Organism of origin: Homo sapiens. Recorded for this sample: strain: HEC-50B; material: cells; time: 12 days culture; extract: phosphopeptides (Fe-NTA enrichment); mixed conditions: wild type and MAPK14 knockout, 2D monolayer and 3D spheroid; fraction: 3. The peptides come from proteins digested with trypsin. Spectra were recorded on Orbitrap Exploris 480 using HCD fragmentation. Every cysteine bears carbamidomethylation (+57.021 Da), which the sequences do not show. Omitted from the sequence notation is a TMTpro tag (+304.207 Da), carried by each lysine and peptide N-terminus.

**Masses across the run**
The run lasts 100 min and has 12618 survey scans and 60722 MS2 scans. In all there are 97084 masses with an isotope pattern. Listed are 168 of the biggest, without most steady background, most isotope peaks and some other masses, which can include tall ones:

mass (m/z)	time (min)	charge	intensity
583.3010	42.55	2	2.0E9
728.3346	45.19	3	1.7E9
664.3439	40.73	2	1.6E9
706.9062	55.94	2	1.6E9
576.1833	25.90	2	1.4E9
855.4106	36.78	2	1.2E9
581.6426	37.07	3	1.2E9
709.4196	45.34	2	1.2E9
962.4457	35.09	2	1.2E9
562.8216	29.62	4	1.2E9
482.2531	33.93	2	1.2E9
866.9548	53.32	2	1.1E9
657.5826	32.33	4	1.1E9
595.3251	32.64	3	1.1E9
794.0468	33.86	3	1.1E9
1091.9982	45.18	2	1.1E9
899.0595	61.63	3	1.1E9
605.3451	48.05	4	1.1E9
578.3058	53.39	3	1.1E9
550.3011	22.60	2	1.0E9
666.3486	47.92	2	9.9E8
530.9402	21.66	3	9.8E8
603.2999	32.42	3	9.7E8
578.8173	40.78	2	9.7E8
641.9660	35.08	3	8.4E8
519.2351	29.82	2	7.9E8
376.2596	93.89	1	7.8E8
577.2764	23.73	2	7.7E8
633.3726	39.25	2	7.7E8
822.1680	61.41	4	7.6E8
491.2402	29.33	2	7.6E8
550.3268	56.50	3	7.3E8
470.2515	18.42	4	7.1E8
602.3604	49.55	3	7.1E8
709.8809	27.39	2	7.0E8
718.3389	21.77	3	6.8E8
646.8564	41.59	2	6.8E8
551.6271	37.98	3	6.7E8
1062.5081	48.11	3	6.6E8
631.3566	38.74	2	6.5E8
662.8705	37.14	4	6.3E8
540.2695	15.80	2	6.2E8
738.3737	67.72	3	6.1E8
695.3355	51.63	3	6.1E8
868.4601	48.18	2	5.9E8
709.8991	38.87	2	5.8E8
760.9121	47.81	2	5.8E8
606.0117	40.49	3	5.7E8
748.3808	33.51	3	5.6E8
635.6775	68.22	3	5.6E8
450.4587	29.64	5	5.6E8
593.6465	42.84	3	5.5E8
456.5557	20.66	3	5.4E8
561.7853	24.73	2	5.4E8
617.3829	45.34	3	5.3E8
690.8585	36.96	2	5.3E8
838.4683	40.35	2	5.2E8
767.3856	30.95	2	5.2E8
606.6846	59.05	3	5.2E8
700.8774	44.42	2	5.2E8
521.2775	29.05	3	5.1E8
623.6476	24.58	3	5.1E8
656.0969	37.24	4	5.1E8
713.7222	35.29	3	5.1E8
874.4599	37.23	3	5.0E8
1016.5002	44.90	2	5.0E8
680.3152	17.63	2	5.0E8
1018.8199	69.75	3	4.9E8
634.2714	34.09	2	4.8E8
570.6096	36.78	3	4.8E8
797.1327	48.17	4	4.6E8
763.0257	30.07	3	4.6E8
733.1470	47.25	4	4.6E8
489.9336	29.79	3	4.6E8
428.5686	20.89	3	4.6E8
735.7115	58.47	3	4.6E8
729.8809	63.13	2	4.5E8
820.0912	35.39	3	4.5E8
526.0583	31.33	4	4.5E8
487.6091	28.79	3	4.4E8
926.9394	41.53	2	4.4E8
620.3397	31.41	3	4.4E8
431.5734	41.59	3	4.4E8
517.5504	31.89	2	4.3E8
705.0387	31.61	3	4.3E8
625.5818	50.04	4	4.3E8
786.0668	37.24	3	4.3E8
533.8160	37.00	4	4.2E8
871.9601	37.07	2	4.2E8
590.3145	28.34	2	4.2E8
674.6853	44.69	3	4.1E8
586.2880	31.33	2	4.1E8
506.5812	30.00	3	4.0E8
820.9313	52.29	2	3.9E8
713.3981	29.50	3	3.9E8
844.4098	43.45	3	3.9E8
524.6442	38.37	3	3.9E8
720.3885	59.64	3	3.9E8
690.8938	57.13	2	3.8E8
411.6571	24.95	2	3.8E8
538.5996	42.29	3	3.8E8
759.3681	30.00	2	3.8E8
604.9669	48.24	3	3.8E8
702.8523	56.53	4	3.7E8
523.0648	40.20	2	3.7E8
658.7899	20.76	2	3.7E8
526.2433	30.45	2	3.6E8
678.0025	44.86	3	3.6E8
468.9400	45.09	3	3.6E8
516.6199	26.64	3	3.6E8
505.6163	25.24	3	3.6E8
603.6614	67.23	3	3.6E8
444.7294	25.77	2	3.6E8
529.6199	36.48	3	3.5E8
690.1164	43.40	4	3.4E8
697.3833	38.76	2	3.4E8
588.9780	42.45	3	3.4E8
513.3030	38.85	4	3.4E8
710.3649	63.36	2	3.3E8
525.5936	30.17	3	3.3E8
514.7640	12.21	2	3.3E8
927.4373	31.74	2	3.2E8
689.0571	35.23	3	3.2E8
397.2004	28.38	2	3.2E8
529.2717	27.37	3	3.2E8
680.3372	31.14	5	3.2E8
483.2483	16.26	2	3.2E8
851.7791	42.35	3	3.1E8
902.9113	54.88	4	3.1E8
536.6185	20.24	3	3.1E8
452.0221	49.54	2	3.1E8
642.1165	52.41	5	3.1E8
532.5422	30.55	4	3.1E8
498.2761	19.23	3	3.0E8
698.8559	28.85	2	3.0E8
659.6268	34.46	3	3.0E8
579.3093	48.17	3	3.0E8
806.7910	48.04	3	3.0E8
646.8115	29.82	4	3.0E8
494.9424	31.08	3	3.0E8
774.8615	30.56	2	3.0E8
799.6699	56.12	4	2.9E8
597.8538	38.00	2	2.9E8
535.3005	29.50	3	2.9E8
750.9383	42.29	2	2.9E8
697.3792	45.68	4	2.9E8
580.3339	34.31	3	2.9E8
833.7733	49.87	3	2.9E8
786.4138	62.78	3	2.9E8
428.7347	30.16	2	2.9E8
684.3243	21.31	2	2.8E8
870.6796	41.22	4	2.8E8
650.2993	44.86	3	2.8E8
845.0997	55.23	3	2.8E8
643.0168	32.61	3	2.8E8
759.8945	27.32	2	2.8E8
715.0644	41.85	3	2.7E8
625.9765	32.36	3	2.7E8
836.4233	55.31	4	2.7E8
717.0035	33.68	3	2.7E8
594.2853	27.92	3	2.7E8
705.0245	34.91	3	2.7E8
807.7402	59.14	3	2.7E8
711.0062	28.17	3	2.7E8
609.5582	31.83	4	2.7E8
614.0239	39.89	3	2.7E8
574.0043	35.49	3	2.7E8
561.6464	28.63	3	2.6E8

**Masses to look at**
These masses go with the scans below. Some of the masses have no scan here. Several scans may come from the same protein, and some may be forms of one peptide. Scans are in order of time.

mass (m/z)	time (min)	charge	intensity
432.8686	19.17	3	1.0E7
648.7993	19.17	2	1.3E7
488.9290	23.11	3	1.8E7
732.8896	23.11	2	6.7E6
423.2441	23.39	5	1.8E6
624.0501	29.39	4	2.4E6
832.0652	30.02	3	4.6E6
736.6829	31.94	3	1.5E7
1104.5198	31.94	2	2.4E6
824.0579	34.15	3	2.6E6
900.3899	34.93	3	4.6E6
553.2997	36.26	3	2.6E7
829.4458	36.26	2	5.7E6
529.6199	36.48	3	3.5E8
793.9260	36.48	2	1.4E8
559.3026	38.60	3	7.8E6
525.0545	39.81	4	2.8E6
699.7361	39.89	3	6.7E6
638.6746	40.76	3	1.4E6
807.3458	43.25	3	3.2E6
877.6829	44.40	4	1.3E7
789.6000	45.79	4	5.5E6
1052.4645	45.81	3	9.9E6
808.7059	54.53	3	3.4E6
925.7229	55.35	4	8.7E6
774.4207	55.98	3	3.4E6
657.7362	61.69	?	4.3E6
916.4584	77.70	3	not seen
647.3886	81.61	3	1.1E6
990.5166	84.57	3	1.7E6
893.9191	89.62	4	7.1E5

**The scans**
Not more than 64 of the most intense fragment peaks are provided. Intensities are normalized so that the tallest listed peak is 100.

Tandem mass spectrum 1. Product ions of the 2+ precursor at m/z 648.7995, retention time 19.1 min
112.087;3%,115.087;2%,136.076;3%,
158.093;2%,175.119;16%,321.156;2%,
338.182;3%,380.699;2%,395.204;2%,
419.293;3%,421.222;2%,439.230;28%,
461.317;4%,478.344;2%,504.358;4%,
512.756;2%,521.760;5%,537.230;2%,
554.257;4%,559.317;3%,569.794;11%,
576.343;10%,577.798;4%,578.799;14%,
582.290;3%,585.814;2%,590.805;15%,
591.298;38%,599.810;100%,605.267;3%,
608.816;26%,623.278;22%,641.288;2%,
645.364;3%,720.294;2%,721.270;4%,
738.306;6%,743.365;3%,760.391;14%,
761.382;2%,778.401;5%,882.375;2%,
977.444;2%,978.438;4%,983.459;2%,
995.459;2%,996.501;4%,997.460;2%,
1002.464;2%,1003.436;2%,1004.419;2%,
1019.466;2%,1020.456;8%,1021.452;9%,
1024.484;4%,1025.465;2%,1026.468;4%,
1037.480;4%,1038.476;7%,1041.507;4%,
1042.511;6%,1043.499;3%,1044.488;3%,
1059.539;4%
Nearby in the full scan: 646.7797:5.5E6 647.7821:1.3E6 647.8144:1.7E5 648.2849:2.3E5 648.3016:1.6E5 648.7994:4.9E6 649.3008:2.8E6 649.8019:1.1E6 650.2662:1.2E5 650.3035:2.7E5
Assignments: y1 +R at 175.119 | y2 +Y at 338.182 | y3 +T at 439.230 | y4 +D at 554.257 | b1 +R at 461.317 | b2 +D at 576.343 | y1-NH3 at 158.093 | y2-NH3 at 321.156 | y3-H2O at 421.222 | y4-NH3 at 537.230 | y5-H3PO4 at 623.278 | y6-H3PO4 at 738.306 | b2-NH3 at 559.317 | b3-H3PO4 at 645.364 | b4-H3PO4 at 760.391 | b4-H3PO4(2+) at 380.699 | b6-H3PO4(2+) at 512.756 | parent-H3PO4(2+) at 599.810 | imm. R-NH3 at 112.087 | imm. Y at 136.076
Ranking:
* RDS[+79.9663]DTYR (99%)
Protein: Dual specificity protein kinase CLK3 (CLK3, P49761)

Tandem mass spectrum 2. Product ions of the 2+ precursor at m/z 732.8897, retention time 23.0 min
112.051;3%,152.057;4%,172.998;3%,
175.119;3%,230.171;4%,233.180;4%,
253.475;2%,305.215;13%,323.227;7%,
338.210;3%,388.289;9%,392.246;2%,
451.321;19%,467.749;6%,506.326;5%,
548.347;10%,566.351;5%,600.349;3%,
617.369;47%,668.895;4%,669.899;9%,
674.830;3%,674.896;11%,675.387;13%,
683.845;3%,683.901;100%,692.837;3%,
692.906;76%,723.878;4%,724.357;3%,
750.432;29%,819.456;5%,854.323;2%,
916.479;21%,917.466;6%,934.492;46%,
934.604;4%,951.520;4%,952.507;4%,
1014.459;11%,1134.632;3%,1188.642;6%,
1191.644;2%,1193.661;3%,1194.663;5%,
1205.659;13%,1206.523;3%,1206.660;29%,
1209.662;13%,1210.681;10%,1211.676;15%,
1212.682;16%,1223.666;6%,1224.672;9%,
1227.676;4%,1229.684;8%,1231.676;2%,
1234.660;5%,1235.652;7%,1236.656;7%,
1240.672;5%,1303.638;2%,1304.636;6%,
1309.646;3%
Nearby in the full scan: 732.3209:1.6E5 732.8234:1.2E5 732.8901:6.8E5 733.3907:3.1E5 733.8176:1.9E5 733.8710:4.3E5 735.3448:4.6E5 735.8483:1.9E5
Assignments: y1 +K at 451.321 | y2 +D at 566.351 | y4 +PS at 750.432 | b1 +S at 392.246 | b2 +R at 548.347 | b6 at 1014.459 | y5-H3PO4 at 819.456 | b3-H3PO4 at 617.369 | b6-H3PO4 at 916.479 | parent-H3PO4(2+) at 683.901 | parent-H2O(2+) at 723.878 | tag ion at 305.215
Ranking:
* SRS[+79.9663]PSDK (98%)
Protein: Probable ATP-dependent RNA helicase DDX46 (DDX46, Q7L014)

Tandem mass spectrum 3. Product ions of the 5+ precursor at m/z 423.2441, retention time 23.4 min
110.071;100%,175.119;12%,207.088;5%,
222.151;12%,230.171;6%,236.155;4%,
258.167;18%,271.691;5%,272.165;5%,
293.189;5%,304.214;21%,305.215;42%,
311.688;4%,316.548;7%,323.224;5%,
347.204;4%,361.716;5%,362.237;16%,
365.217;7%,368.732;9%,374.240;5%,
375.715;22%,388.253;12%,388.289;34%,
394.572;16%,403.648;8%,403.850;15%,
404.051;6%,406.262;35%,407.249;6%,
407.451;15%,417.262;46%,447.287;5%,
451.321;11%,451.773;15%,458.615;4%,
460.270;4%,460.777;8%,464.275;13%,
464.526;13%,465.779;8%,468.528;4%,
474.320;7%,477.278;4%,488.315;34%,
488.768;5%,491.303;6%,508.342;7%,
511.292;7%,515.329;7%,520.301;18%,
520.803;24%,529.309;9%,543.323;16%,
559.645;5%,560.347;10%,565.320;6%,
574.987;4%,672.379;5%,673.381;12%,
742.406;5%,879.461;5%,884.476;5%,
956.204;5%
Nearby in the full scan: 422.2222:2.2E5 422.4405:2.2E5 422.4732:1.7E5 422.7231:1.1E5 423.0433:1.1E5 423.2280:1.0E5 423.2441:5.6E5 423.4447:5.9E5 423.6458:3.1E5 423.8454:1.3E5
Assignments: y1 +R at 175.119 | y2(2+) +K at 304.214 | y3(2+) +E at 368.732 | y4(2+) +P at 417.262 | b1 +T at 406.262 | b2 +H at 543.323 | b2(2+) at 272.165 | b3(2+) +K at 488.315 | y5-H3PO4(2+) at 451.773 | y6-H3PO4(2+) at 520.301 | a2 at 515.329 | parent-H3PO4(5+) at 403.648 | imm. H at 110.071 | tag ion at 305.215 | parent-H3PO4(5+)+i at 403.850 | parent-H3PO4(5+)+2i at 404.051 | y6-H3PO4(2+)+i at 520.803
Ranking:
* THKHS[+79.9663]PEKR (99%)
Protein: Corepressor interacting with RBPJ 1 (CIR1, Q86X95)

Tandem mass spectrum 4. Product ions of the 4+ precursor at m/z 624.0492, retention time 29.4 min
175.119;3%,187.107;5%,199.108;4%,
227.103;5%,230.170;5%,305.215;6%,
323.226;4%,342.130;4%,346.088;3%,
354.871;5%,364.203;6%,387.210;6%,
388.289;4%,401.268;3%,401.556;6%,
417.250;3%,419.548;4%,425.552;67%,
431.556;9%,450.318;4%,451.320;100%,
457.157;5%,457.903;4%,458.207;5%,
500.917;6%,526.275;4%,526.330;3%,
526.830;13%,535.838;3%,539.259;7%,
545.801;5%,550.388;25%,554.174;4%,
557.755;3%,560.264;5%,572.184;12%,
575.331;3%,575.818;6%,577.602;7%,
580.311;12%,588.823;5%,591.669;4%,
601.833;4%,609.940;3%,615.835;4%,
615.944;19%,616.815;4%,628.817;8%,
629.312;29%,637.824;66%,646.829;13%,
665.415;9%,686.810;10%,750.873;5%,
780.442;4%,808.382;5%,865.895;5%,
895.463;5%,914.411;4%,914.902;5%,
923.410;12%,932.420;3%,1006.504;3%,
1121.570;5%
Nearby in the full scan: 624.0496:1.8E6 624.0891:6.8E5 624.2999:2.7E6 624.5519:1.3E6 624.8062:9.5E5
Assignments: y1 +K at 451.320 | y2 +V at 550.388 | y3 +D at 665.415 | y4 +D at 780.442 | y5 +D at 895.463 | y7 +PE at 1121.570 | b4(2+) at 417.250 | b6(2+) +QE at 545.801 | b6(3+) at 364.203 | b8(2+) +S[+79.9663]D at 686.810 | b8(3+) at 458.207 | b12(2+) at 914.902 | y6-H2O at 1006.504 | b7-H3PO4(2+) at 580.311 | b8-H3PO4(2+) at 637.824 | b10-H3PO4(2+) at 750.873 | b11-H3PO4(2+) at 808.382 | b12-H3PO4(2+) at 865.895 | b13-H3PO4(2+) at 923.410 | internal PE-CO at 199.108 | internal PE at 227.103 | internal DPE at 342.130 | internal DDD at 346.088 | internal DPED at 457.157 | internal PEDDD at 572.184 | tag ion at 305.215
Ranking:
* RESRQES[+79.9663]DPEDDDVK (98%)
Protein: Pinin (PNN, Q9H307)

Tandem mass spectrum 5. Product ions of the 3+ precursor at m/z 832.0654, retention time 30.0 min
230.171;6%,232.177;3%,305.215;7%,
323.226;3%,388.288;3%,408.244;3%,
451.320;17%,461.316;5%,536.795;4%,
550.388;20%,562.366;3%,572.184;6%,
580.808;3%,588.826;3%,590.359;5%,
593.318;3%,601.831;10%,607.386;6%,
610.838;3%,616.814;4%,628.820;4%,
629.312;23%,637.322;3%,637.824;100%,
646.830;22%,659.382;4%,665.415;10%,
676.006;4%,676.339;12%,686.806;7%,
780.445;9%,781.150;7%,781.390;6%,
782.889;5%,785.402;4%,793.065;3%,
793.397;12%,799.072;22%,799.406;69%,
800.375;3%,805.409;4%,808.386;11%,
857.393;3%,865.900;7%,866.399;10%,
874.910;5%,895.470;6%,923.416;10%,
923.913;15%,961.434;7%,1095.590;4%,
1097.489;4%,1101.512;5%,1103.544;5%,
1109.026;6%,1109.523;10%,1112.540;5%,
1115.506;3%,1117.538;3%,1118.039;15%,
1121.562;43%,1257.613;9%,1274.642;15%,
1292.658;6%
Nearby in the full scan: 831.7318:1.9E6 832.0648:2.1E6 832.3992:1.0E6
Assignments: y1 +K at 451.320 | y2 +V at 550.388 | y3 +D at 665.415 | y4 +D at 780.445 | y5 +D at 895.470 | y7 +PE at 1121.562 | b1 +R at 461.316 | b2 +E at 590.359 | b8(2+) at 686.806 | b3-H3PO4 at 659.382 | b4-H3PO4(2+) at 408.244 | b6-H3PO4(2+) at 536.795 | b8-H3PO4 at 1274.642 | b8-H3PO4(2+) at 637.824 | b11-H3PO4(2+) at 808.386 | b12-H3PO4(2+) at 865.900 | b13-H3PO4(2+) at 923.416 | a2 at 562.366 | parent-H3PO4(3+) at 799.072 | internal PEDDD at 572.184 | tag ion at 305.215 | parent-H3PO4(3+)+i at 799.406 | b12-H3PO4(2+)+i at 866.399 | b13-H3PO4(2+)+i at 923.913
Ranking:
* RES[+79.9663]RQESDPEDDDVK selected as M+1 (98%)
Protein: Pinin (PNN, Q9H307)

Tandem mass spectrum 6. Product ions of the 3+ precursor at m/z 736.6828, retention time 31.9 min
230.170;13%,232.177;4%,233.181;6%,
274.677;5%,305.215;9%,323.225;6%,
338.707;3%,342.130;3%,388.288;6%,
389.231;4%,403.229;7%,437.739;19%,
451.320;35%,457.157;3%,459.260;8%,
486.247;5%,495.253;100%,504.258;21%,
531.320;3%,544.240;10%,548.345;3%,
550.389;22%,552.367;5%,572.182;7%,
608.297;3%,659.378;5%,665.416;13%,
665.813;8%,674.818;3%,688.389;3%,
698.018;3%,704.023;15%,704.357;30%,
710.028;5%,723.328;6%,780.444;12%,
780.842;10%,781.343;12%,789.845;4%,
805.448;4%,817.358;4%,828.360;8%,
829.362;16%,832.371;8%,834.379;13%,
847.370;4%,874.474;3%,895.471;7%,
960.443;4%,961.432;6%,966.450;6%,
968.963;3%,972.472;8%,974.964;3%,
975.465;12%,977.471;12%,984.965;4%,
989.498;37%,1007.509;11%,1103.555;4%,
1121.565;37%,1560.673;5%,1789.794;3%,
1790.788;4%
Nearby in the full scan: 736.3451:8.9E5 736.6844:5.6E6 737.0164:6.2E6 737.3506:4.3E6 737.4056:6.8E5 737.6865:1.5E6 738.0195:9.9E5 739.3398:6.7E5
Relative to scan 4, the neutral mass is about 285.14 Da lighter. Shared peaks include that scan's y1, y2, y3, y4, y5 and y7. Moved by the same mass, divided by the ion's charge: scan 4's b4(2+) to 274.677 (b2(2+) here), b6(2+) to 403.229 (b4(2+) here), b8(2+) to 544.240 (b6(2+) here).
Assignments: y1 +K at 451.320 | y2 +V at 550.389 | y3 +D at 665.416 | y4 +D at 780.444 | y5 +D at 895.471 | y7 +PE at 1121.565 | b2 +SR at 548.345 | b2(2+) at 274.677 | b3(2+) +Q at 338.707 | b4 +E at 805.448 | b4(2+) at 403.229 | b6(2+) +S[+79.9663]D at 544.240 | y7-H2O at 1103.555 | b2-NH3 at 531.320 | b3-NH3 at 659.378 | b5-H3PO4 at 874.474 | b5-H3PO4(2+) at 437.739 | b6-H3PO4 at 989.498 | b6-H3PO4(2+) at 495.253 | b8-H3PO4(2+) at 608.297 | b9-H3PO4(2+) at 665.813 | b10-H3PO4(2+) at 723.328 | b11-H3PO4 at 1560.673 | b11-H3PO4(2+) at 780.842 | parent-H3PO4(3+) at 704.023 | internal DPE at 342.130 | internal DPED at 457.157 | internal PEDDD at 572.182 | tag ion at 305.215 | parent-H3PO4(3+)+i at 704.357 | b11-H3PO4(2+)+i at 781.343
Ranking:
* SRQES[+79.9663]DPEDDDVK (99%)
Protein: Pinin (PNN, Q9H307)

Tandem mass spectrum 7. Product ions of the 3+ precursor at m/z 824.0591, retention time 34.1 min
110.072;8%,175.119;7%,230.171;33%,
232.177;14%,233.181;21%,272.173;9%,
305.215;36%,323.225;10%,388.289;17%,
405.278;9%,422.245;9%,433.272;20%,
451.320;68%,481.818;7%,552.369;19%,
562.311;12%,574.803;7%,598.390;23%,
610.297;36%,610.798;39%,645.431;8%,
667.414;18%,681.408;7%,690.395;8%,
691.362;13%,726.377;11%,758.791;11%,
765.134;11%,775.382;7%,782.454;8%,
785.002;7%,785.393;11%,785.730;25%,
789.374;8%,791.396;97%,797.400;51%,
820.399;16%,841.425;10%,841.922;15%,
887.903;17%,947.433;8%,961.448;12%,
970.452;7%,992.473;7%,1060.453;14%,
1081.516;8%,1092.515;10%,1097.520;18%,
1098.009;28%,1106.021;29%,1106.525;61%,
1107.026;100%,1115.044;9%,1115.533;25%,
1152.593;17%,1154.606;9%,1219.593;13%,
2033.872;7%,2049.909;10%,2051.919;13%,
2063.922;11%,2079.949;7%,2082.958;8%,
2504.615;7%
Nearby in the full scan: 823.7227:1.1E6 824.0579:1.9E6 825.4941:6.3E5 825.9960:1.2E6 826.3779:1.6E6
Assignments: y1 +K at 451.320 | y2 +F at 598.390 | b1 +Q at 433.272 | b2 +E at 562.311 | b3 +E at 691.362 | b4 +E at 820.399 | b7 +RQD at 1219.593 | b7(2+) at 610.297 | y3-H3PO4 at 667.414 | y8-H3PO4 at 1152.593 | a1 at 405.278 | tag ion at 305.215 | b7(2+)+i at 610.798
Ranking:
* QEEERQDGGQNES[+79.9663]FK selected as M+1 (98%)
Protein: Probable ATP-dependent RNA helicase DDX46 (DDX46, Q7L014)

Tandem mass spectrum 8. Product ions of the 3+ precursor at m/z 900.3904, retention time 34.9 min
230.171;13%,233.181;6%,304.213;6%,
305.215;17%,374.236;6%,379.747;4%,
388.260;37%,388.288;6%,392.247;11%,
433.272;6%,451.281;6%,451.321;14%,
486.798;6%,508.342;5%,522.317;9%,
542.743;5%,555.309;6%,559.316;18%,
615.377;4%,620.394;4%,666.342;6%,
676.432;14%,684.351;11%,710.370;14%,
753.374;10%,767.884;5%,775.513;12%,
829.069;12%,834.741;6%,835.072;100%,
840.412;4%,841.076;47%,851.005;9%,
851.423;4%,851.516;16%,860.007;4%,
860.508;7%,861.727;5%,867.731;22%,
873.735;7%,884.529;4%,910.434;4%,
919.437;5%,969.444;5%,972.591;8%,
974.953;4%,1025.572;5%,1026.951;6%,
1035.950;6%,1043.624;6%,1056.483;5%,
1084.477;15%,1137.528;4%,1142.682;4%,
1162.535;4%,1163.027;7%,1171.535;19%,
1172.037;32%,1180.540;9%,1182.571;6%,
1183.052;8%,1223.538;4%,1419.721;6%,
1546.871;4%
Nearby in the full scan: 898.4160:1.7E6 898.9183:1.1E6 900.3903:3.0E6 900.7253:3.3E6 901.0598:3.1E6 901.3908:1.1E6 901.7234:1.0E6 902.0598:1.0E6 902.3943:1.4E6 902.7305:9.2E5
Assignments: y1 +K at 451.321 | y2(2+) +R at 304.213 | y4 +PA at 775.513 | y4(2+) at 388.260 | b1 +S at 392.247 | b2 +Y at 555.309 | b3 +E at 684.351 | y4-NH3(2+) at 379.747 | y6-H3PO4(2+) at 451.281 | y7-H3PO4 at 972.591 | y7-H3PO4(2+) at 486.798 | y8-H3PO4 at 1043.624 | y8-H3PO4(2+) at 522.317 | y11-H3PO4 at 1419.721 | y11-H3PO4(2+) at 710.370 | y12-H3PO4(2+) at 767.884 | b3-H2O at 666.342 | b4-H3PO4 at 753.374 | b5-H3PO4 at 840.412 | b6-H3PO4 at 969.444 | b7-H3PO4 at 1084.477 | parent-H3PO4(3+) at 867.731 | tag ion at 305.215
Ranking:
* SYES[+79.9663]SEDCSEAAGS[+79.9663]PARK (70%)
* SYESS[+79.9663]EDCSEAAGS[+79.9663]PARK (25%)
Protein: RNA demethylase ALKBH5 (ALKBH5, Q6P6C2)

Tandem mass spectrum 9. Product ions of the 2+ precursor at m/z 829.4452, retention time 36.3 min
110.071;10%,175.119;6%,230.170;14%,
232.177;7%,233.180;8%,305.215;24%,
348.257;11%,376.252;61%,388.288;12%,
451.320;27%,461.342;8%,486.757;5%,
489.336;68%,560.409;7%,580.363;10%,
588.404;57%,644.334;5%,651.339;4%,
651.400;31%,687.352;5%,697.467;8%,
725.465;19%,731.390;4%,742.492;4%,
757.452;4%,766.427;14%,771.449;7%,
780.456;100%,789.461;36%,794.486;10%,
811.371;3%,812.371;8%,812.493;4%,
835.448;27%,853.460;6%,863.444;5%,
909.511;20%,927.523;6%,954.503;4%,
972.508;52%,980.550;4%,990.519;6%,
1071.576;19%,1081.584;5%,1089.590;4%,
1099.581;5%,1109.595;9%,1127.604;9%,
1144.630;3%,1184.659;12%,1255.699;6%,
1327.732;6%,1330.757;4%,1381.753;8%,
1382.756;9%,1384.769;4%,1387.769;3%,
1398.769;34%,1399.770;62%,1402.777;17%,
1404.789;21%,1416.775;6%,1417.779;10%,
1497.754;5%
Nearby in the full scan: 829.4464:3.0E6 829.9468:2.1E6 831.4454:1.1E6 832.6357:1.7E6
Assignments: y1 +K at 451.320 | y2 +E at 580.363 | y3 +A at 651.400 | y4 +D at 766.427 | b1 +A at 376.252 | b2 +I at 489.336 | b3 +V at 588.404 | b4 +H at 725.465 | y5-H3PO4 at 835.448 | y6-H3PO4 at 972.508 | y6-H3PO4(2+) at 486.757 | y7-H3PO4 at 1071.576 | y8-H3PO4 at 1184.659 | b5-H3PO4 at 794.486 | b6-H3PO4 at 909.511 | b7-H3PO4 at 980.550 | b8-H3PO4 at 1109.595 | a1 at 348.257 | a2 at 461.342 | a3 at 560.409 | a4 at 697.467 | parent-H3PO4(2+) at 780.456 | imm. H at 110.071 | tag ion at 305.215
Ranking:
* AIVHS[+79.9663]DAEK (99%)
Protein: Pinin (PNN, Q9H307)

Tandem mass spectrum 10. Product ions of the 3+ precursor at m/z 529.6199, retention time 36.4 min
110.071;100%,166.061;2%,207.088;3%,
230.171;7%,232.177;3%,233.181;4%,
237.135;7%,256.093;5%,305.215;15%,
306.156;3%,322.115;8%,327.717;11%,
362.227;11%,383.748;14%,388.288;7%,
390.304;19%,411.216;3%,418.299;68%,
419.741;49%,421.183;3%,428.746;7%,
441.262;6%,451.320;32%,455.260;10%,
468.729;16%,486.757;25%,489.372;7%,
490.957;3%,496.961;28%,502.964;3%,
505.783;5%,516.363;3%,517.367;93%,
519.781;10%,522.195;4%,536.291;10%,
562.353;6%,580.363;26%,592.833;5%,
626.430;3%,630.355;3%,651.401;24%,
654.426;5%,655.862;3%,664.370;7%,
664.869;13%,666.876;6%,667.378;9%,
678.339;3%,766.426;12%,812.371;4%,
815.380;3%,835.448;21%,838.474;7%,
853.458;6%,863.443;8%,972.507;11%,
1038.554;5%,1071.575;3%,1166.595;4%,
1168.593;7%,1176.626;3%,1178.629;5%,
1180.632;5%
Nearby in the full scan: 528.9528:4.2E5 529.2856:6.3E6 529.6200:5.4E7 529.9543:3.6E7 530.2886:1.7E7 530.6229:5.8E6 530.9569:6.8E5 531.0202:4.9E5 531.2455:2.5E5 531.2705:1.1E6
Compared with scan 9, this peptide measures about 71.04 Da lighter. The peaks in common include scan 9's y1, y2, y3 and y4. Shifted by that mass: that scan's b2 to 418.299 (b1 here), b3 to 517.367 (b2 here), b4 to 654.426 (b3 here).
Assignments: y1 +K at 451.320 | y2 +E at 580.363 | y3 +A at 651.401 | y4 +D at 766.426 | b1 +I at 418.299 | b2 +V at 517.367 | b3 +H at 654.426 | b3(2+) at 327.717 | b4(2+) +S[+79.9663] at 411.216 | b5(2+) +D at 468.729 | y2-H2O at 562.353 | y5-H3PO4 at 835.448 | y6-H3PO4 at 972.507 | y6-H3PO4(2+) at 486.757 | y7-H3PO4 at 1071.575 | y7-H3PO4(2+) at 536.291 | b4-H3PO4(2+) at 362.227 | b5-H3PO4 at 838.474 | b5-H3PO4(2+) at 419.741 | b6-H3PO4(2+) at 455.260 | b7-H3PO4 at 1038.554 | b7-H3PO4(2+) at 519.781 | a1 at 390.304 | a2 at 489.372 | a3 at 626.430 | parent-H3PO4(3+) at 496.961 | internal VH at 237.135 | imm. H at 110.071 | tag ion at 305.215
Ranking:
* IVHS[+79.9663]DAEK (99%)
Protein: Pinin (PNN, Q9H307)

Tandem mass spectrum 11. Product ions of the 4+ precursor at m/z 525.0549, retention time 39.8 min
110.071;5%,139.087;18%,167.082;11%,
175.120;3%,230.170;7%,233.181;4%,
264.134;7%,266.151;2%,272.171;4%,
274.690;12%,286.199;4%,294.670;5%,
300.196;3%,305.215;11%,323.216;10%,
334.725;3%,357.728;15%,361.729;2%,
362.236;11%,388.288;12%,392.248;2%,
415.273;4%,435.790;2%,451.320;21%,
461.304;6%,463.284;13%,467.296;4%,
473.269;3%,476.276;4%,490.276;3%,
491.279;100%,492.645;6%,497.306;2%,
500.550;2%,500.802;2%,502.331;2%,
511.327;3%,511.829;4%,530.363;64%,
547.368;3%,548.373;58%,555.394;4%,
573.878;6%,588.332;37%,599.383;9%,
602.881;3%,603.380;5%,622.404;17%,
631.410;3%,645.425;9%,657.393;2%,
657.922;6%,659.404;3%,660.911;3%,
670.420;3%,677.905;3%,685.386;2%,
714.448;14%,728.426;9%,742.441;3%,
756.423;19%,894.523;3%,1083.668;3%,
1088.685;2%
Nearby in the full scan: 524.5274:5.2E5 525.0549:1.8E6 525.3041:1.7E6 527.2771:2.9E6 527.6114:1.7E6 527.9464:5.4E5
Assignments: y1 +K at 451.320 | y2 +P at 548.373 | y2(2+) at 274.690 | y3 +P at 645.425 | y3(2+) at 323.216 | b1 +G at 362.236 | b2 +E at 491.279 | b3 +P at 588.332 | b4 +P at 685.386 | b5 +A at 756.423 | y2-H2O at 530.363 | y4-H3PO4 at 714.448 | y4-H3PO4(2+) at 357.728 | y5-H3PO4(2+) at 573.878 | y6-H3PO4(2+) at 622.404 | y7-H3PO4(2+) at 657.922 | b2-H2O at 473.269 | b8-H3PO4(2+) at 677.905 | a2 at 463.284 | a4 at 657.393 | a5 at 728.426 | internal PPA at 266.151 | tag ion at 305.215
Ranking:
* GEPPAPKS[+79.9663]PPK (99%)
Protein: Formin-like protein 1 (FMNL1, O95466)

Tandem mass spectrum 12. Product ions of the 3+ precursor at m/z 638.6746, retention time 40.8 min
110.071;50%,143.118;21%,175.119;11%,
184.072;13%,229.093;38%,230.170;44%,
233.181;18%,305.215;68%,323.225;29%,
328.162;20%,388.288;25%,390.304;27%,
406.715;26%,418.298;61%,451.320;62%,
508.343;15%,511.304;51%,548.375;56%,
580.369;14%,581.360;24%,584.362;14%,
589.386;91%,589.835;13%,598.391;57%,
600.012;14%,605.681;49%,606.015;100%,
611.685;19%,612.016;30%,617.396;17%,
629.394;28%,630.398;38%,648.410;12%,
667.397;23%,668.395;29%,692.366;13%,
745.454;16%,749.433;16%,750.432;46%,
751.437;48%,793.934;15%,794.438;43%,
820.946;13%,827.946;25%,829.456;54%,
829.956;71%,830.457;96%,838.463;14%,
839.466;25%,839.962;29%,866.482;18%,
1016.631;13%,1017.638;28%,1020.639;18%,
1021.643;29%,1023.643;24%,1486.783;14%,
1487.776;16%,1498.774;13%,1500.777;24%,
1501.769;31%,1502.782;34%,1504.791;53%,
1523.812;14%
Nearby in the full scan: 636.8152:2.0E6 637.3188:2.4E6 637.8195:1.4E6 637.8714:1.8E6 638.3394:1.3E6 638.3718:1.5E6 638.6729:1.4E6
Assignments: y1 +K at 451.320 | y2 +E at 580.369 | y3 +S at 667.397 | y6(2+) +PTR at 511.304 | b1 +L at 418.298 | b2 +Y at 581.360 | b3 +S at 668.395 | b5-H3PO4 at 794.438 | a1 at 390.304 | parent-H3PO4(3+) at 605.681 | tag ion at 305.215 | parent-H3PO4(3+)+i at 606.015
Ranking:
* LYSGS[+79.9663]PTRSEK selected as M+1 (90%)
Protein: GATOR2 complex protein WDR59 (WDR59, Q6PJI9)

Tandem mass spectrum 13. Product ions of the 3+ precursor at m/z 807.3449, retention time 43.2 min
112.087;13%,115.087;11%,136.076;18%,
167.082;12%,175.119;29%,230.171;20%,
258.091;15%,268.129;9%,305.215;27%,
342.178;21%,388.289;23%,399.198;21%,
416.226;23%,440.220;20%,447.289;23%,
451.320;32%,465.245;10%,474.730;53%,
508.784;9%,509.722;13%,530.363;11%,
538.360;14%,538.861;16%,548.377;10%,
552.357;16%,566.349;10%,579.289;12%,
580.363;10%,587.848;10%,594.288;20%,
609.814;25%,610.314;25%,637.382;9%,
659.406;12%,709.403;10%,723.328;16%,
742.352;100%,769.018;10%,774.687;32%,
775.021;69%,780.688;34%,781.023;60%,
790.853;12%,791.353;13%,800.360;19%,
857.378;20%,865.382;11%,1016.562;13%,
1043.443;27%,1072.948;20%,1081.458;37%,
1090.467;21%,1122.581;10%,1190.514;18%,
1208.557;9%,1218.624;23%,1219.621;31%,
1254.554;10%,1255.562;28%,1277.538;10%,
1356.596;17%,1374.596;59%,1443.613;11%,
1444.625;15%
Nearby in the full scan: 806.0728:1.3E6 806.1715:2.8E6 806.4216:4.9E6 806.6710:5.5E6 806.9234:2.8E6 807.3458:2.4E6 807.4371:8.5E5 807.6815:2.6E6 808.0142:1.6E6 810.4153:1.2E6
Assignments: y1 +R at 175.119 | y4 +GPS at 416.226 | y5 +Y at 579.289 | y6 +Y at 742.352 | y7 +D at 857.378 | y9 +GE at 1043.443 | y10 +F at 1190.514 | y11 +S at 1277.538 | y12 +P at 1374.596 | b1 +C at 465.245 | b2 +E at 594.288 | b3 +E at 723.328 | b4(2+) +R at 440.220 | y3-NH3 at 342.178 | y4-NH3 at 399.198 | y12-H2O at 1356.596 | y13-H3PO4 at 1443.613 | y14-H3PO4(2+) at 800.360 | b5-H3PO4(2+) at 474.730 | b11-H3PO4(2+) at 790.853 | parent-H3PO4(3+) at 774.687 | imm. R-NH3 at 112.087 | imm. Y at 136.076 | tag ion at 305.215 | parent-H3PO4(3+)+i at 775.021 | b11-H3PO4(2+)+i at 791.353 | y13-H3PO4+i at 1444.625
Ranking:
* CEERS[+79.9663]PSFGEDYYGPSR (99%)
Protein: Dual specificity protein kinase CLK3 (CLK3, P49761)

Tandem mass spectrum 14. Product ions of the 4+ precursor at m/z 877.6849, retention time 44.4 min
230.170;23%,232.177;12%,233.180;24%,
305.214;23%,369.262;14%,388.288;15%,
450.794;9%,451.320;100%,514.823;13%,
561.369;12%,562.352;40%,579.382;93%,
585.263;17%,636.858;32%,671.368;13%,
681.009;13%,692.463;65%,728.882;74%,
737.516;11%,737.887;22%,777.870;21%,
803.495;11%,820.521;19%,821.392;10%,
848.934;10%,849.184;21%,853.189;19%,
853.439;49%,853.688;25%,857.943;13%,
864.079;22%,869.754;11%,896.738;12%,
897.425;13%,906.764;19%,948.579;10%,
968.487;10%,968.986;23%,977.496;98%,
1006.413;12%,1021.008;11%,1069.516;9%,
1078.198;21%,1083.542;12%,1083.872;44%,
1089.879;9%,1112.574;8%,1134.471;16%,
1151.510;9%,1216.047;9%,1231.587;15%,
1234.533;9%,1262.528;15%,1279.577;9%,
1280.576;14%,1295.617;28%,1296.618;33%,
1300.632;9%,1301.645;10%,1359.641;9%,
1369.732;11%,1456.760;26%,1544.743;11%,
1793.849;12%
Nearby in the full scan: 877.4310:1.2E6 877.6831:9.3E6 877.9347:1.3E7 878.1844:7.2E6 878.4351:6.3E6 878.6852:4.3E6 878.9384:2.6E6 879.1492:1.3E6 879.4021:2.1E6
Assignments: y1 +K at 451.320 | y2 +Q at 579.382 | y3 +L at 692.463 | y4 +Q at 820.521 | y5 +Q at 948.579 | y8 +YEE at 1369.732 | y13(2+) at 977.496 | b1 +K at 737.516 | b1(2+) at 369.262 | b2(2+) +Y at 450.794 | b3(2+) +Q at 514.823 | b5(2+) +ED at 636.858 | b7(2+) +S[+79.9663]D at 777.870 | b14(2+) at 1216.047 | b15(2+) +E at 1280.576 | b16(3+) +Q at 896.738 | y2-H2O at 561.369 | y2-NH3 at 562.352 | y4-NH3 at 803.495 | y13-H2O(2+) at 968.487 | y15-H3PO4(2+) at 1069.516 | b6-H3PO4(2+) at 671.368 | b7-H3PO4 at 1456.760 | b7-H3PO4(2+) at 728.882 | b12-H3PO4(2+) at 1021.008 | b15-H3PO4(2+) at 1231.587 | b16-H3PO4(2+) at 1295.617 | b17-H3PO4(2+) at 1359.641 | parent-H3PO4(4+) at 853.189 | internal PERSD at 585.263 | tag ion at 305.214 | parent-H3PO4(4+)+i at 853.439 | parent-H3PO4(4+)+2i at 853.688 | y13-H2O(2+)+i at 968.986
Ranking:
* KYQEDS[+79.9663]DPERSDYEEQQLQK (99%)
Protein: RNA demethylase ALKBH5 (ALKBH5, Q6P6C2)

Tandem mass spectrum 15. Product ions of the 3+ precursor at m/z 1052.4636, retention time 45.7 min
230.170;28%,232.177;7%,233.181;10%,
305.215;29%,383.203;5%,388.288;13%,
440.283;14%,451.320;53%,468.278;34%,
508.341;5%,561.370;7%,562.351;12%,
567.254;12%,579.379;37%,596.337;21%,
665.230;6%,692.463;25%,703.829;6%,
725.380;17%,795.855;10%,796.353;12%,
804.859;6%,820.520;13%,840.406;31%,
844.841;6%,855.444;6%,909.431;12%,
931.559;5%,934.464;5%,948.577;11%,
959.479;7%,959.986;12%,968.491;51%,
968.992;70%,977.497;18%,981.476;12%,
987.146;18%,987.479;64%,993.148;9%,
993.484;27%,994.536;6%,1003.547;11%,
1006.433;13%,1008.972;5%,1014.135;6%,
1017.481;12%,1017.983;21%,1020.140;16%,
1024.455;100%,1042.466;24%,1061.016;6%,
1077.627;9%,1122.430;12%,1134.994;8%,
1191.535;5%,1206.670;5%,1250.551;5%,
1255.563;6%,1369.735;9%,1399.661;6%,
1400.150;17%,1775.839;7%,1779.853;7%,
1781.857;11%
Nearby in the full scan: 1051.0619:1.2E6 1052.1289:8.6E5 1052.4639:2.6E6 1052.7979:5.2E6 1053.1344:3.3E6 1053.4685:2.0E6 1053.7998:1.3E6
Compared with scan 14, the neutral mass is about 352.34 Da lighter. Recurring here: scan 14's y1, y2, y3, y4, y5 and y8.
Assignments: y1 +K at 451.320 | y2 +Q at 579.379 | y3 +L at 692.463 | y4 +Q at 820.520 | y5 +Q at 948.577 | y6 +E at 1077.627 | y7 +E at 1206.670 | y8 +Y at 1369.735 | y13(2+) at 1017.481 | b1 +Y at 468.278 | b2 +Q at 596.337 | b3 +E at 725.380 | b4 +D at 840.406 | b6 +S[+79.9663]D at 1122.430 | y2-H2O at 561.370 | y2-NH3 at 562.351 | y5-NH3 at 931.559 | y11-H3PO4(2+) at 855.444 | y13-H3PO4(2+) at 968.491 | y13-NH3(2+) at 1008.972 | b5-H3PO4 at 909.431 | b6-H3PO4 at 1024.455 | b8-H3PO4 at 1250.551 | b9-H3PO4(2+) at 703.829 | b11-H3PO4(2+) at 844.841 | a1 at 440.283 | internal PER at 383.203 | internal PERS[+79.9663]D at 665.230 | tag ion at 305.215 | y13-H3PO4(2+)+i at 968.992 | y13(2+)+i at 1017.983
Ranking:
* YQEDS[+79.9663]DPERS[+79.9663]DYEEQQLQK (99%)
Protein: RNA demethylase ALKBH5 (ALKBH5, Q6P6C2)

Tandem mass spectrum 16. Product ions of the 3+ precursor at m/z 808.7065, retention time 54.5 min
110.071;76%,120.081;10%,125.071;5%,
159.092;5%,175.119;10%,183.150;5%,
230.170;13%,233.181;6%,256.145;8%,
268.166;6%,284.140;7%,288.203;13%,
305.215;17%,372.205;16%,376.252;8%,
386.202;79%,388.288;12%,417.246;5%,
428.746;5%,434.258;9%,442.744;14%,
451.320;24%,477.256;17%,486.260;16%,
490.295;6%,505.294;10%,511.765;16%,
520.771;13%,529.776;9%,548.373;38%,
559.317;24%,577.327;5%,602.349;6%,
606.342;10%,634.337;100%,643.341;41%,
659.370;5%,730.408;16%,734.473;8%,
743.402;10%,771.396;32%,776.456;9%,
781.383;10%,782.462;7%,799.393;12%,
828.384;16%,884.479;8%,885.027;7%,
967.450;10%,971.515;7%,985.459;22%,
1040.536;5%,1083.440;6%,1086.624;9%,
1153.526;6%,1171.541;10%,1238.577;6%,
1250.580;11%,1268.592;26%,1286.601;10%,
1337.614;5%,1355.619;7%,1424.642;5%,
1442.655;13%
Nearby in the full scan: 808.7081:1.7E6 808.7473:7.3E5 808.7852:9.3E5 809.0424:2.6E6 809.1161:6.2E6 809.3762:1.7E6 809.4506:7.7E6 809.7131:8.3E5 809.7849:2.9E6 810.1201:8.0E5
Assignments: y1 +R at 175.119 | y2 +L at 288.203 | y3 +E at 417.246 | y5 +PE at 643.341 | y9 at 1083.440 | b1 +E at 434.258 | b2 +A at 505.294 | b3 +E at 634.337 | b4 +H at 771.396 | b4(2+) at 386.202 | b5 +L at 884.479 | b5(2+) at 442.744 | b6 +S at 971.515 | b6(2+) at 486.260 | b7(2+) +S at 529.776 | y7-H3PO4 at 799.393 | y9-H3PO4 at 985.459 | y10-H3PO4 at 1171.541 | y11-H3PO4 at 1268.592 | y12-H3PO4 at 1355.619 | y13-H3PO4 at 1442.655 | b6-H2O(2+) at 477.256 | b7-H2O at 1040.536 | b7-H2O(2+) at 520.771 | a3 at 606.342 | a4 at 743.402 | internal PW-CO at 256.145 | internal PW at 284.140 | imm. H at 110.071 | imm. W at 159.092 | tag ion at 305.215
Ranking:
* EAEHLSSPWGESS[+79.9663]PEELR (85%)
* EAEHLSSPWGES[+79.9663]SPEELR (15%)
Protein: GATOR2 complex protein WDR59 (WDR59, Q6PJI9)

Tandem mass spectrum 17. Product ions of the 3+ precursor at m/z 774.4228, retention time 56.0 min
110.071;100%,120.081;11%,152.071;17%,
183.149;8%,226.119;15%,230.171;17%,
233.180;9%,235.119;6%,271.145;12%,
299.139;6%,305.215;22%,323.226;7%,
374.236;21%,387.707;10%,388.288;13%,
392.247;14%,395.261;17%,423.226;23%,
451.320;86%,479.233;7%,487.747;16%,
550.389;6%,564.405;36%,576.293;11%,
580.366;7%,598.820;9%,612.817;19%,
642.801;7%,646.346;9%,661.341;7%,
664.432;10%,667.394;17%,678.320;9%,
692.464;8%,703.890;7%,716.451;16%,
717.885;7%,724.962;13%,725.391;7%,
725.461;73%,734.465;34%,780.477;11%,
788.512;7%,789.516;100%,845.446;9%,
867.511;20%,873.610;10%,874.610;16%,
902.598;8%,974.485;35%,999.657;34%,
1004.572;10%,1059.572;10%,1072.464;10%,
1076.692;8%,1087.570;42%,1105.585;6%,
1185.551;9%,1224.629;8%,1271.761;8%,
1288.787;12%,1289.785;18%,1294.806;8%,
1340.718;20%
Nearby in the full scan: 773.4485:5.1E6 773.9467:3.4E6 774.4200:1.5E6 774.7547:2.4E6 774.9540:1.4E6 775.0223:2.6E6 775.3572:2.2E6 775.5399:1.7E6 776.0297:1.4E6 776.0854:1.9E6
Assignments: y1 +K at 451.320 | y2 +L at 564.405 | y3 +Q at 692.464 | y4 +P at 789.516 | y4(2+) at 395.261 | y5 +L at 902.598 | y6 +P at 999.657 | b1 +S at 392.247 | b7 at 1072.464 | b8 +L at 1185.551 | b4-H3PO4 at 646.346 | b6-H3PO4 at 845.446 | b7-H3PO4 at 974.485 | b8-H3PO4 at 1087.570 | b9-H3PO4 at 1224.629 | b9-H3PO4(2+) at 612.817 | b10-H3PO4(2+) at 661.341 | b11-H3PO4(2+) at 717.885 | internal PQ at 226.119 | internal HP at 235.119 | imm. H at 110.071 | tag ion at 305.215
Ranking:
* SQGS[+79.9663]QAELHPLPQLK (50%)
* S[+79.9663]QGSQAELHPLPQLK (45%)
Protein: Serine/threonine-protein phosphatase 2A 56 kDa regulatory subunit alpha isoform (PPP2R5A, Q15172)

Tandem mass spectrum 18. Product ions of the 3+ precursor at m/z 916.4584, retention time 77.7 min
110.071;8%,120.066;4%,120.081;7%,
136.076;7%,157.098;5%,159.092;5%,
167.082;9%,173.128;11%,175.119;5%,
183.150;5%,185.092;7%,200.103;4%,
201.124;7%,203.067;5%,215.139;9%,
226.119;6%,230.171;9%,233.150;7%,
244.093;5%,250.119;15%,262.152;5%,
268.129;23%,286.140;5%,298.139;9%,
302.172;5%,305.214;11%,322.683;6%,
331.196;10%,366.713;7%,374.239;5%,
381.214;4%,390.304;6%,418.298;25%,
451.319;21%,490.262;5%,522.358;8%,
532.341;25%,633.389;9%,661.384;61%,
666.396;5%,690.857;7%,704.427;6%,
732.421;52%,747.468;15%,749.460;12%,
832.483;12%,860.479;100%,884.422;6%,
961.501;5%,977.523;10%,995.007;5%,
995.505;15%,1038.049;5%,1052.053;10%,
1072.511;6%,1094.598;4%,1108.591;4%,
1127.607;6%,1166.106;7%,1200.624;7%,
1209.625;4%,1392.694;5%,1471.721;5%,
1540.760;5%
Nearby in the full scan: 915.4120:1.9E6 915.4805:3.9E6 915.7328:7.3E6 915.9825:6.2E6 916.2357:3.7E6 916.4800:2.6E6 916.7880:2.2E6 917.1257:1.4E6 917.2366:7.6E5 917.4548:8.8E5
Assignments: y1 +T at 120.066 | y2 +L at 233.150 | b1 +L at 418.298 | b2 +N at 532.341 | b3 +E at 661.384 | b4 +A at 732.421 | b5 +Q at 860.479 | y2-H2O at 215.139 | y3-H3PO4 at 302.172 | b8-H2O at 1127.607 | b16-H2O(2+) at 995.007 | b16-NH3(2+) at 995.505 | b18-NH3(2+) at 1108.591 | a1 at 390.304 | a3 at 633.389 | a4 at 704.427 | a5 at 832.483 | internal PS-CO at 157.098 | internal PS-H2O at 167.082 | internal SL-CO at 173.128 | internal PS at 185.092 | internal AQ at 200.103 | internal SL at 201.124 | internal DS at 203.067 | internal QP at 226.119 | internal NE at 244.093 | internal PST-H2O at 268.129 | internal PST at 286.140 | tag ion at 305.214
Ranking:
* LNEAQPSTIATSMRDSLIDS[+79.9663]LT (90%)
Protein: Eukaryotic translation initiation factor 6 (EIF6, P56537)

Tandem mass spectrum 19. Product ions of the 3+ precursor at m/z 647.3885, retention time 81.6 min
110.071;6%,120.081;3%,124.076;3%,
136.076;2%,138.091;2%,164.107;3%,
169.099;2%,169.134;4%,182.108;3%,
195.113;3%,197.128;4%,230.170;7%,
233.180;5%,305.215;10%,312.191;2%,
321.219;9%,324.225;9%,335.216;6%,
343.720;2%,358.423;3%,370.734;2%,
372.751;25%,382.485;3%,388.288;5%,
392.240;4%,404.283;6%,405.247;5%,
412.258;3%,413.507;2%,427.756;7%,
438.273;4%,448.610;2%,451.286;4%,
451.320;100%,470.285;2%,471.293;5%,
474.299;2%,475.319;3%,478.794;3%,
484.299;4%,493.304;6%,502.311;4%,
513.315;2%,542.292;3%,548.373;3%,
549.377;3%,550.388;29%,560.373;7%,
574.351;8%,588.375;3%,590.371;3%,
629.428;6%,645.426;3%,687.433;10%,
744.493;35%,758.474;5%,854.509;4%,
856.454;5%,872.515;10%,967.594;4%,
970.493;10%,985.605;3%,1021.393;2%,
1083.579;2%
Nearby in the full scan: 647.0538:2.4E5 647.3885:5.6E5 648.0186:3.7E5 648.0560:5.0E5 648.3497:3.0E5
Assignments: y1 +K at 451.320 | y2 +V at 550.388 | y3(2+) +P at 324.225 | y4 +P at 744.493 | y4(2+) at 372.751 | b1 +V at 404.283 | b5 at 856.454 | b6 +N at 970.493 | b7 +L at 1083.579 | y3-H2O at 629.428 | b3-H3PO4 at 574.351 | b4-H3PO4 at 687.433 | b5-H3PO4 at 758.474 | b6-H3PO4 at 872.515 | b7-H3PO4 at 985.605 | internal PV-CO at 169.134 | internal PP at 195.113 | internal PV at 197.128 | internal LANL at 412.258 | internal NLIP at 438.273 | tag ion at 305.215
Ranking:
* VTS[+79.9663]LANLIPPVK (75%)
* VT[+79.9663]SLANLIPPVK (20%)
Protein: Rho guanine nucleotide exchange factor 3 (ARHGEF3, Q9NR81)

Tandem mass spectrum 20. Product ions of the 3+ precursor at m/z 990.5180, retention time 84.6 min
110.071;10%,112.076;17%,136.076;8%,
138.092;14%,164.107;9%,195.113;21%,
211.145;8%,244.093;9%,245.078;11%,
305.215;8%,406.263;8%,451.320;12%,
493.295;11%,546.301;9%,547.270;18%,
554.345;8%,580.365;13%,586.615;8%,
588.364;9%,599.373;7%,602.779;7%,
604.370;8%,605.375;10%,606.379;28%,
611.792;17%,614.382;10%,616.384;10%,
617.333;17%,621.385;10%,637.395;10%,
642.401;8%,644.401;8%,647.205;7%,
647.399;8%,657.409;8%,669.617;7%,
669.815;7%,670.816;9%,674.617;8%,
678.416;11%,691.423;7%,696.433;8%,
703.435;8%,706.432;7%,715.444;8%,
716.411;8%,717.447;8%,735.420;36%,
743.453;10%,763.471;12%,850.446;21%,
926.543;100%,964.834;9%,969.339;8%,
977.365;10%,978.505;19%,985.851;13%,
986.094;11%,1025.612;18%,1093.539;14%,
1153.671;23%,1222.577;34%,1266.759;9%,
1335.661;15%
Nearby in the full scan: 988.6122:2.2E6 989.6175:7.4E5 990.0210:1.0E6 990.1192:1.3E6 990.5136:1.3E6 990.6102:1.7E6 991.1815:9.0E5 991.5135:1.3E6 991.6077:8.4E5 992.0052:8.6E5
Assignments: y5 at 546.301 | y6 +A at 617.333 | y7 +V at 716.411 | y9 +PL at 926.543 | y10 +V at 1025.612 | y11 +Q at 1153.671 | y12 +L at 1266.759 | b1 +T at 406.263 | b2 +S at 493.295 | b3 +I at 606.379 | b4 +E at 735.420 | b5 +D at 850.446 | b6 +Q at 978.505 | b7 +D at 1093.539 | b8 +E at 1222.577 | b9 +L at 1335.661 | b3-H2O at 588.364 | internal PL at 211.145 | internal DQ at 244.093 | internal ED at 245.078 | tag ion at 305.215
Ranking:
* TSIEDQDELSS[+79.9663]LLQVPLVAGTVNR selected as M+1 (65%)
* TSIEDQDELS[+79.9663]SLLQVPLVAGTVNR selected as M+1 (30%)
Protein: Eukaryotic translation initiation factor 6 (EIF6, P56537)

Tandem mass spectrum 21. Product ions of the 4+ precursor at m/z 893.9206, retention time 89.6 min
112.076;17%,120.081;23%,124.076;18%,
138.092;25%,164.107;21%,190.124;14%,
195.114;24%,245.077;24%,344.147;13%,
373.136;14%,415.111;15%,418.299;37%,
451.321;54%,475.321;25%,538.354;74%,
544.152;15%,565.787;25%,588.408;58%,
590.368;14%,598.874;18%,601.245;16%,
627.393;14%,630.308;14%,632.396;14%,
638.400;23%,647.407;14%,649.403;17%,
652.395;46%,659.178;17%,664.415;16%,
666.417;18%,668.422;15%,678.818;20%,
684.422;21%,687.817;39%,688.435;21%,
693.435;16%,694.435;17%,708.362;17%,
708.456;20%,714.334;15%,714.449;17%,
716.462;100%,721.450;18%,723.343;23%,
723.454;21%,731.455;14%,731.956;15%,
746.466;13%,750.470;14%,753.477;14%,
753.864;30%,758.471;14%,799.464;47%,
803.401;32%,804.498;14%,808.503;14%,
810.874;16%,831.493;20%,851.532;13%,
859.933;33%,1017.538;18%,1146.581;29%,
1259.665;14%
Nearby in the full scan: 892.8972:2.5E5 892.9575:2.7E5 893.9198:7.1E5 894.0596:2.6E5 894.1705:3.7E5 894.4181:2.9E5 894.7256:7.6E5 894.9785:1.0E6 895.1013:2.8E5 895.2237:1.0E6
Assignments: y1 +K at 451.321 | y2 +S at 538.354 | y3 +N at 652.395 | y4 +F at 799.464 | y6 +SM at 1017.538 | y7 +E at 1146.581 | y8 +I at 1259.665 | b1 +L at 418.299 | b2 +G at 475.321 | b3 +L at 588.408 | b4 +Q at 716.462 | b5 +D at 831.493 | internal DID at 344.147 | internal DEQ at 373.136 | imm. F at 120.081
Ranking:
* LGLQDS[+79.9663]DDEDAAVDIDEQIESMFNSK (90%)
Protein: Probable ATP-dependent RNA helicase DDX46 (DDX46, Q7L014)

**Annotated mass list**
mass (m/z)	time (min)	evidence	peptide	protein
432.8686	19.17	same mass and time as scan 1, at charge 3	RDS[+79.9663]DTYR	CLK3
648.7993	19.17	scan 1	RDS[+79.9663]DTYR	CLK3
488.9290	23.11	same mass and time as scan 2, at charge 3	SRS[+79.9663]PSDK	DDX46
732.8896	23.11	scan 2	SRS[+79.9663]PSDK	DDX46
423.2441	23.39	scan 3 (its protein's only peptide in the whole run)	THKHS[+79.9663]PEKR	CIR1 (rests on one peptide)
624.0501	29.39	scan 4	RESRQES[+79.9663]DPEDDDVK	PNN
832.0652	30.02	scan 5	RES[+79.9663]RQESDPEDDDVK selected as M+1	PNN
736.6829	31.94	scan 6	SRQES[+79.9663]DPEDDDVK	PNN
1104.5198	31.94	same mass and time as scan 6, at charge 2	SRQES[+79.9663]DPEDDDVK	PNN
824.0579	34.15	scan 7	QEEERQDGGQNES[+79.9663]FK selected as M+1	DDX46
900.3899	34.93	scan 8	SYES[+79.9663]SEDCSEAAGS[+79.9663]PARK (site uncertain)	ALKBH5
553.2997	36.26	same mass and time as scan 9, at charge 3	AIVHS[+79.9663]DAEK	PNN
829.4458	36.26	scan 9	AIVHS[+79.9663]DAEK	PNN
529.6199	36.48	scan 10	IVHS[+79.9663]DAEK	PNN
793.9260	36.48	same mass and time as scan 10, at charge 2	IVHS[+79.9663]DAEK	PNN
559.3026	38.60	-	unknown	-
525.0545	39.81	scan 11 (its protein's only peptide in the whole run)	GEPPAPKS[+79.9663]PPK	FMNL1 (rests on one peptide)
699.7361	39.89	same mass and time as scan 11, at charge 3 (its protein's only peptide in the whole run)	GEPPAPKS[+79.9663]PPK	FMNL1 (rests on one peptide)
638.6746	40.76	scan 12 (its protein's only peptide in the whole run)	LYSGS[+79.9663]PTRSEK selected as M+1	WDR59 (rests on one peptide)
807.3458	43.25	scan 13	CEERS[+79.9663]PSFGEDYYGPSR	CLK3
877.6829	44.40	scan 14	KYQEDS[+79.9663]DPERSDYEEQQLQK	ALKBH5
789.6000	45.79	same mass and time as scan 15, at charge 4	YQEDS[+79.9663]DPERS[+79.9663]DYEEQQLQK	ALKBH5
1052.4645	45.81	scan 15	YQEDS[+79.9663]DPERS[+79.9663]DYEEQQLQK	ALKBH5
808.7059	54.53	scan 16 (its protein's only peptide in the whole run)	EAEHLSSPWGESS[+79.9663]PEELR (site uncertain)	WDR59 (rests on one peptide)
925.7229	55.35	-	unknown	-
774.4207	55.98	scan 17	SQGS[+79.9663]QAELHPLPQLK (site uncertain)	PPP2R5A
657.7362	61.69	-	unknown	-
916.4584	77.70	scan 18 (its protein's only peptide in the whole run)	LNEAQPSTIATSMRDSLIDS[+79.9663]LT	EIF6 (rests on one peptide)
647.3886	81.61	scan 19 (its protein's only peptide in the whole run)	VTS[+79.9663]LANLIPPVK (site uncertain)	ARHGEF3 (rests on one peptide)
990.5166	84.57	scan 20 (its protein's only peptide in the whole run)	TSIEDQDELSS[+79.9663]LLQVPLVAGTVNR selected as M+1 (site uncertain)	EIF6 (rests on one peptide)
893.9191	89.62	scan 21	LGLQDS[+79.9663]DDEDAAVDIDEQIESMFNSK	DDX46

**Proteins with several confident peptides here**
- Scans 1 and 13: 2 peptides of Dual specificity protein kinase CLK3 (CLK3, P49761). These scans cover residues 65-88 of its 490 residues.
- Scans 2, 7 and 21: 3 peptides of Probable ATP-dependent RNA helicase DDX46 (DDX46, Q7L014). These scans cover residues 24-30, 799-824 and 916-930 of its 1031 residues.
- Scans 4, 5, 6, 9 and 10: 4 peptides of Pinin (PNN, Q9H307). These scans cover residues 94-108 and 343-351 of its 717 residues.
- Scans 8, 14 and 15: 3 peptides of RNA demethylase ALKBH5 (ALKBH5, Q6P6C2). These scans cover residues 59-78 and 371-388 of its 394 residues.
- Scans 12 and 16: 2 peptides of GATOR2 complex protein WDR59 (WDR59, Q6PJI9). These scans cover residues 599-609 and 810-827 of its 974 residues.
- Scans 18 and 20: 2 peptides of Eukaryotic translation initiation factor 6 (EIF6, P56537). These scans cover residues 165-188 and 224-245 of its 245 residues.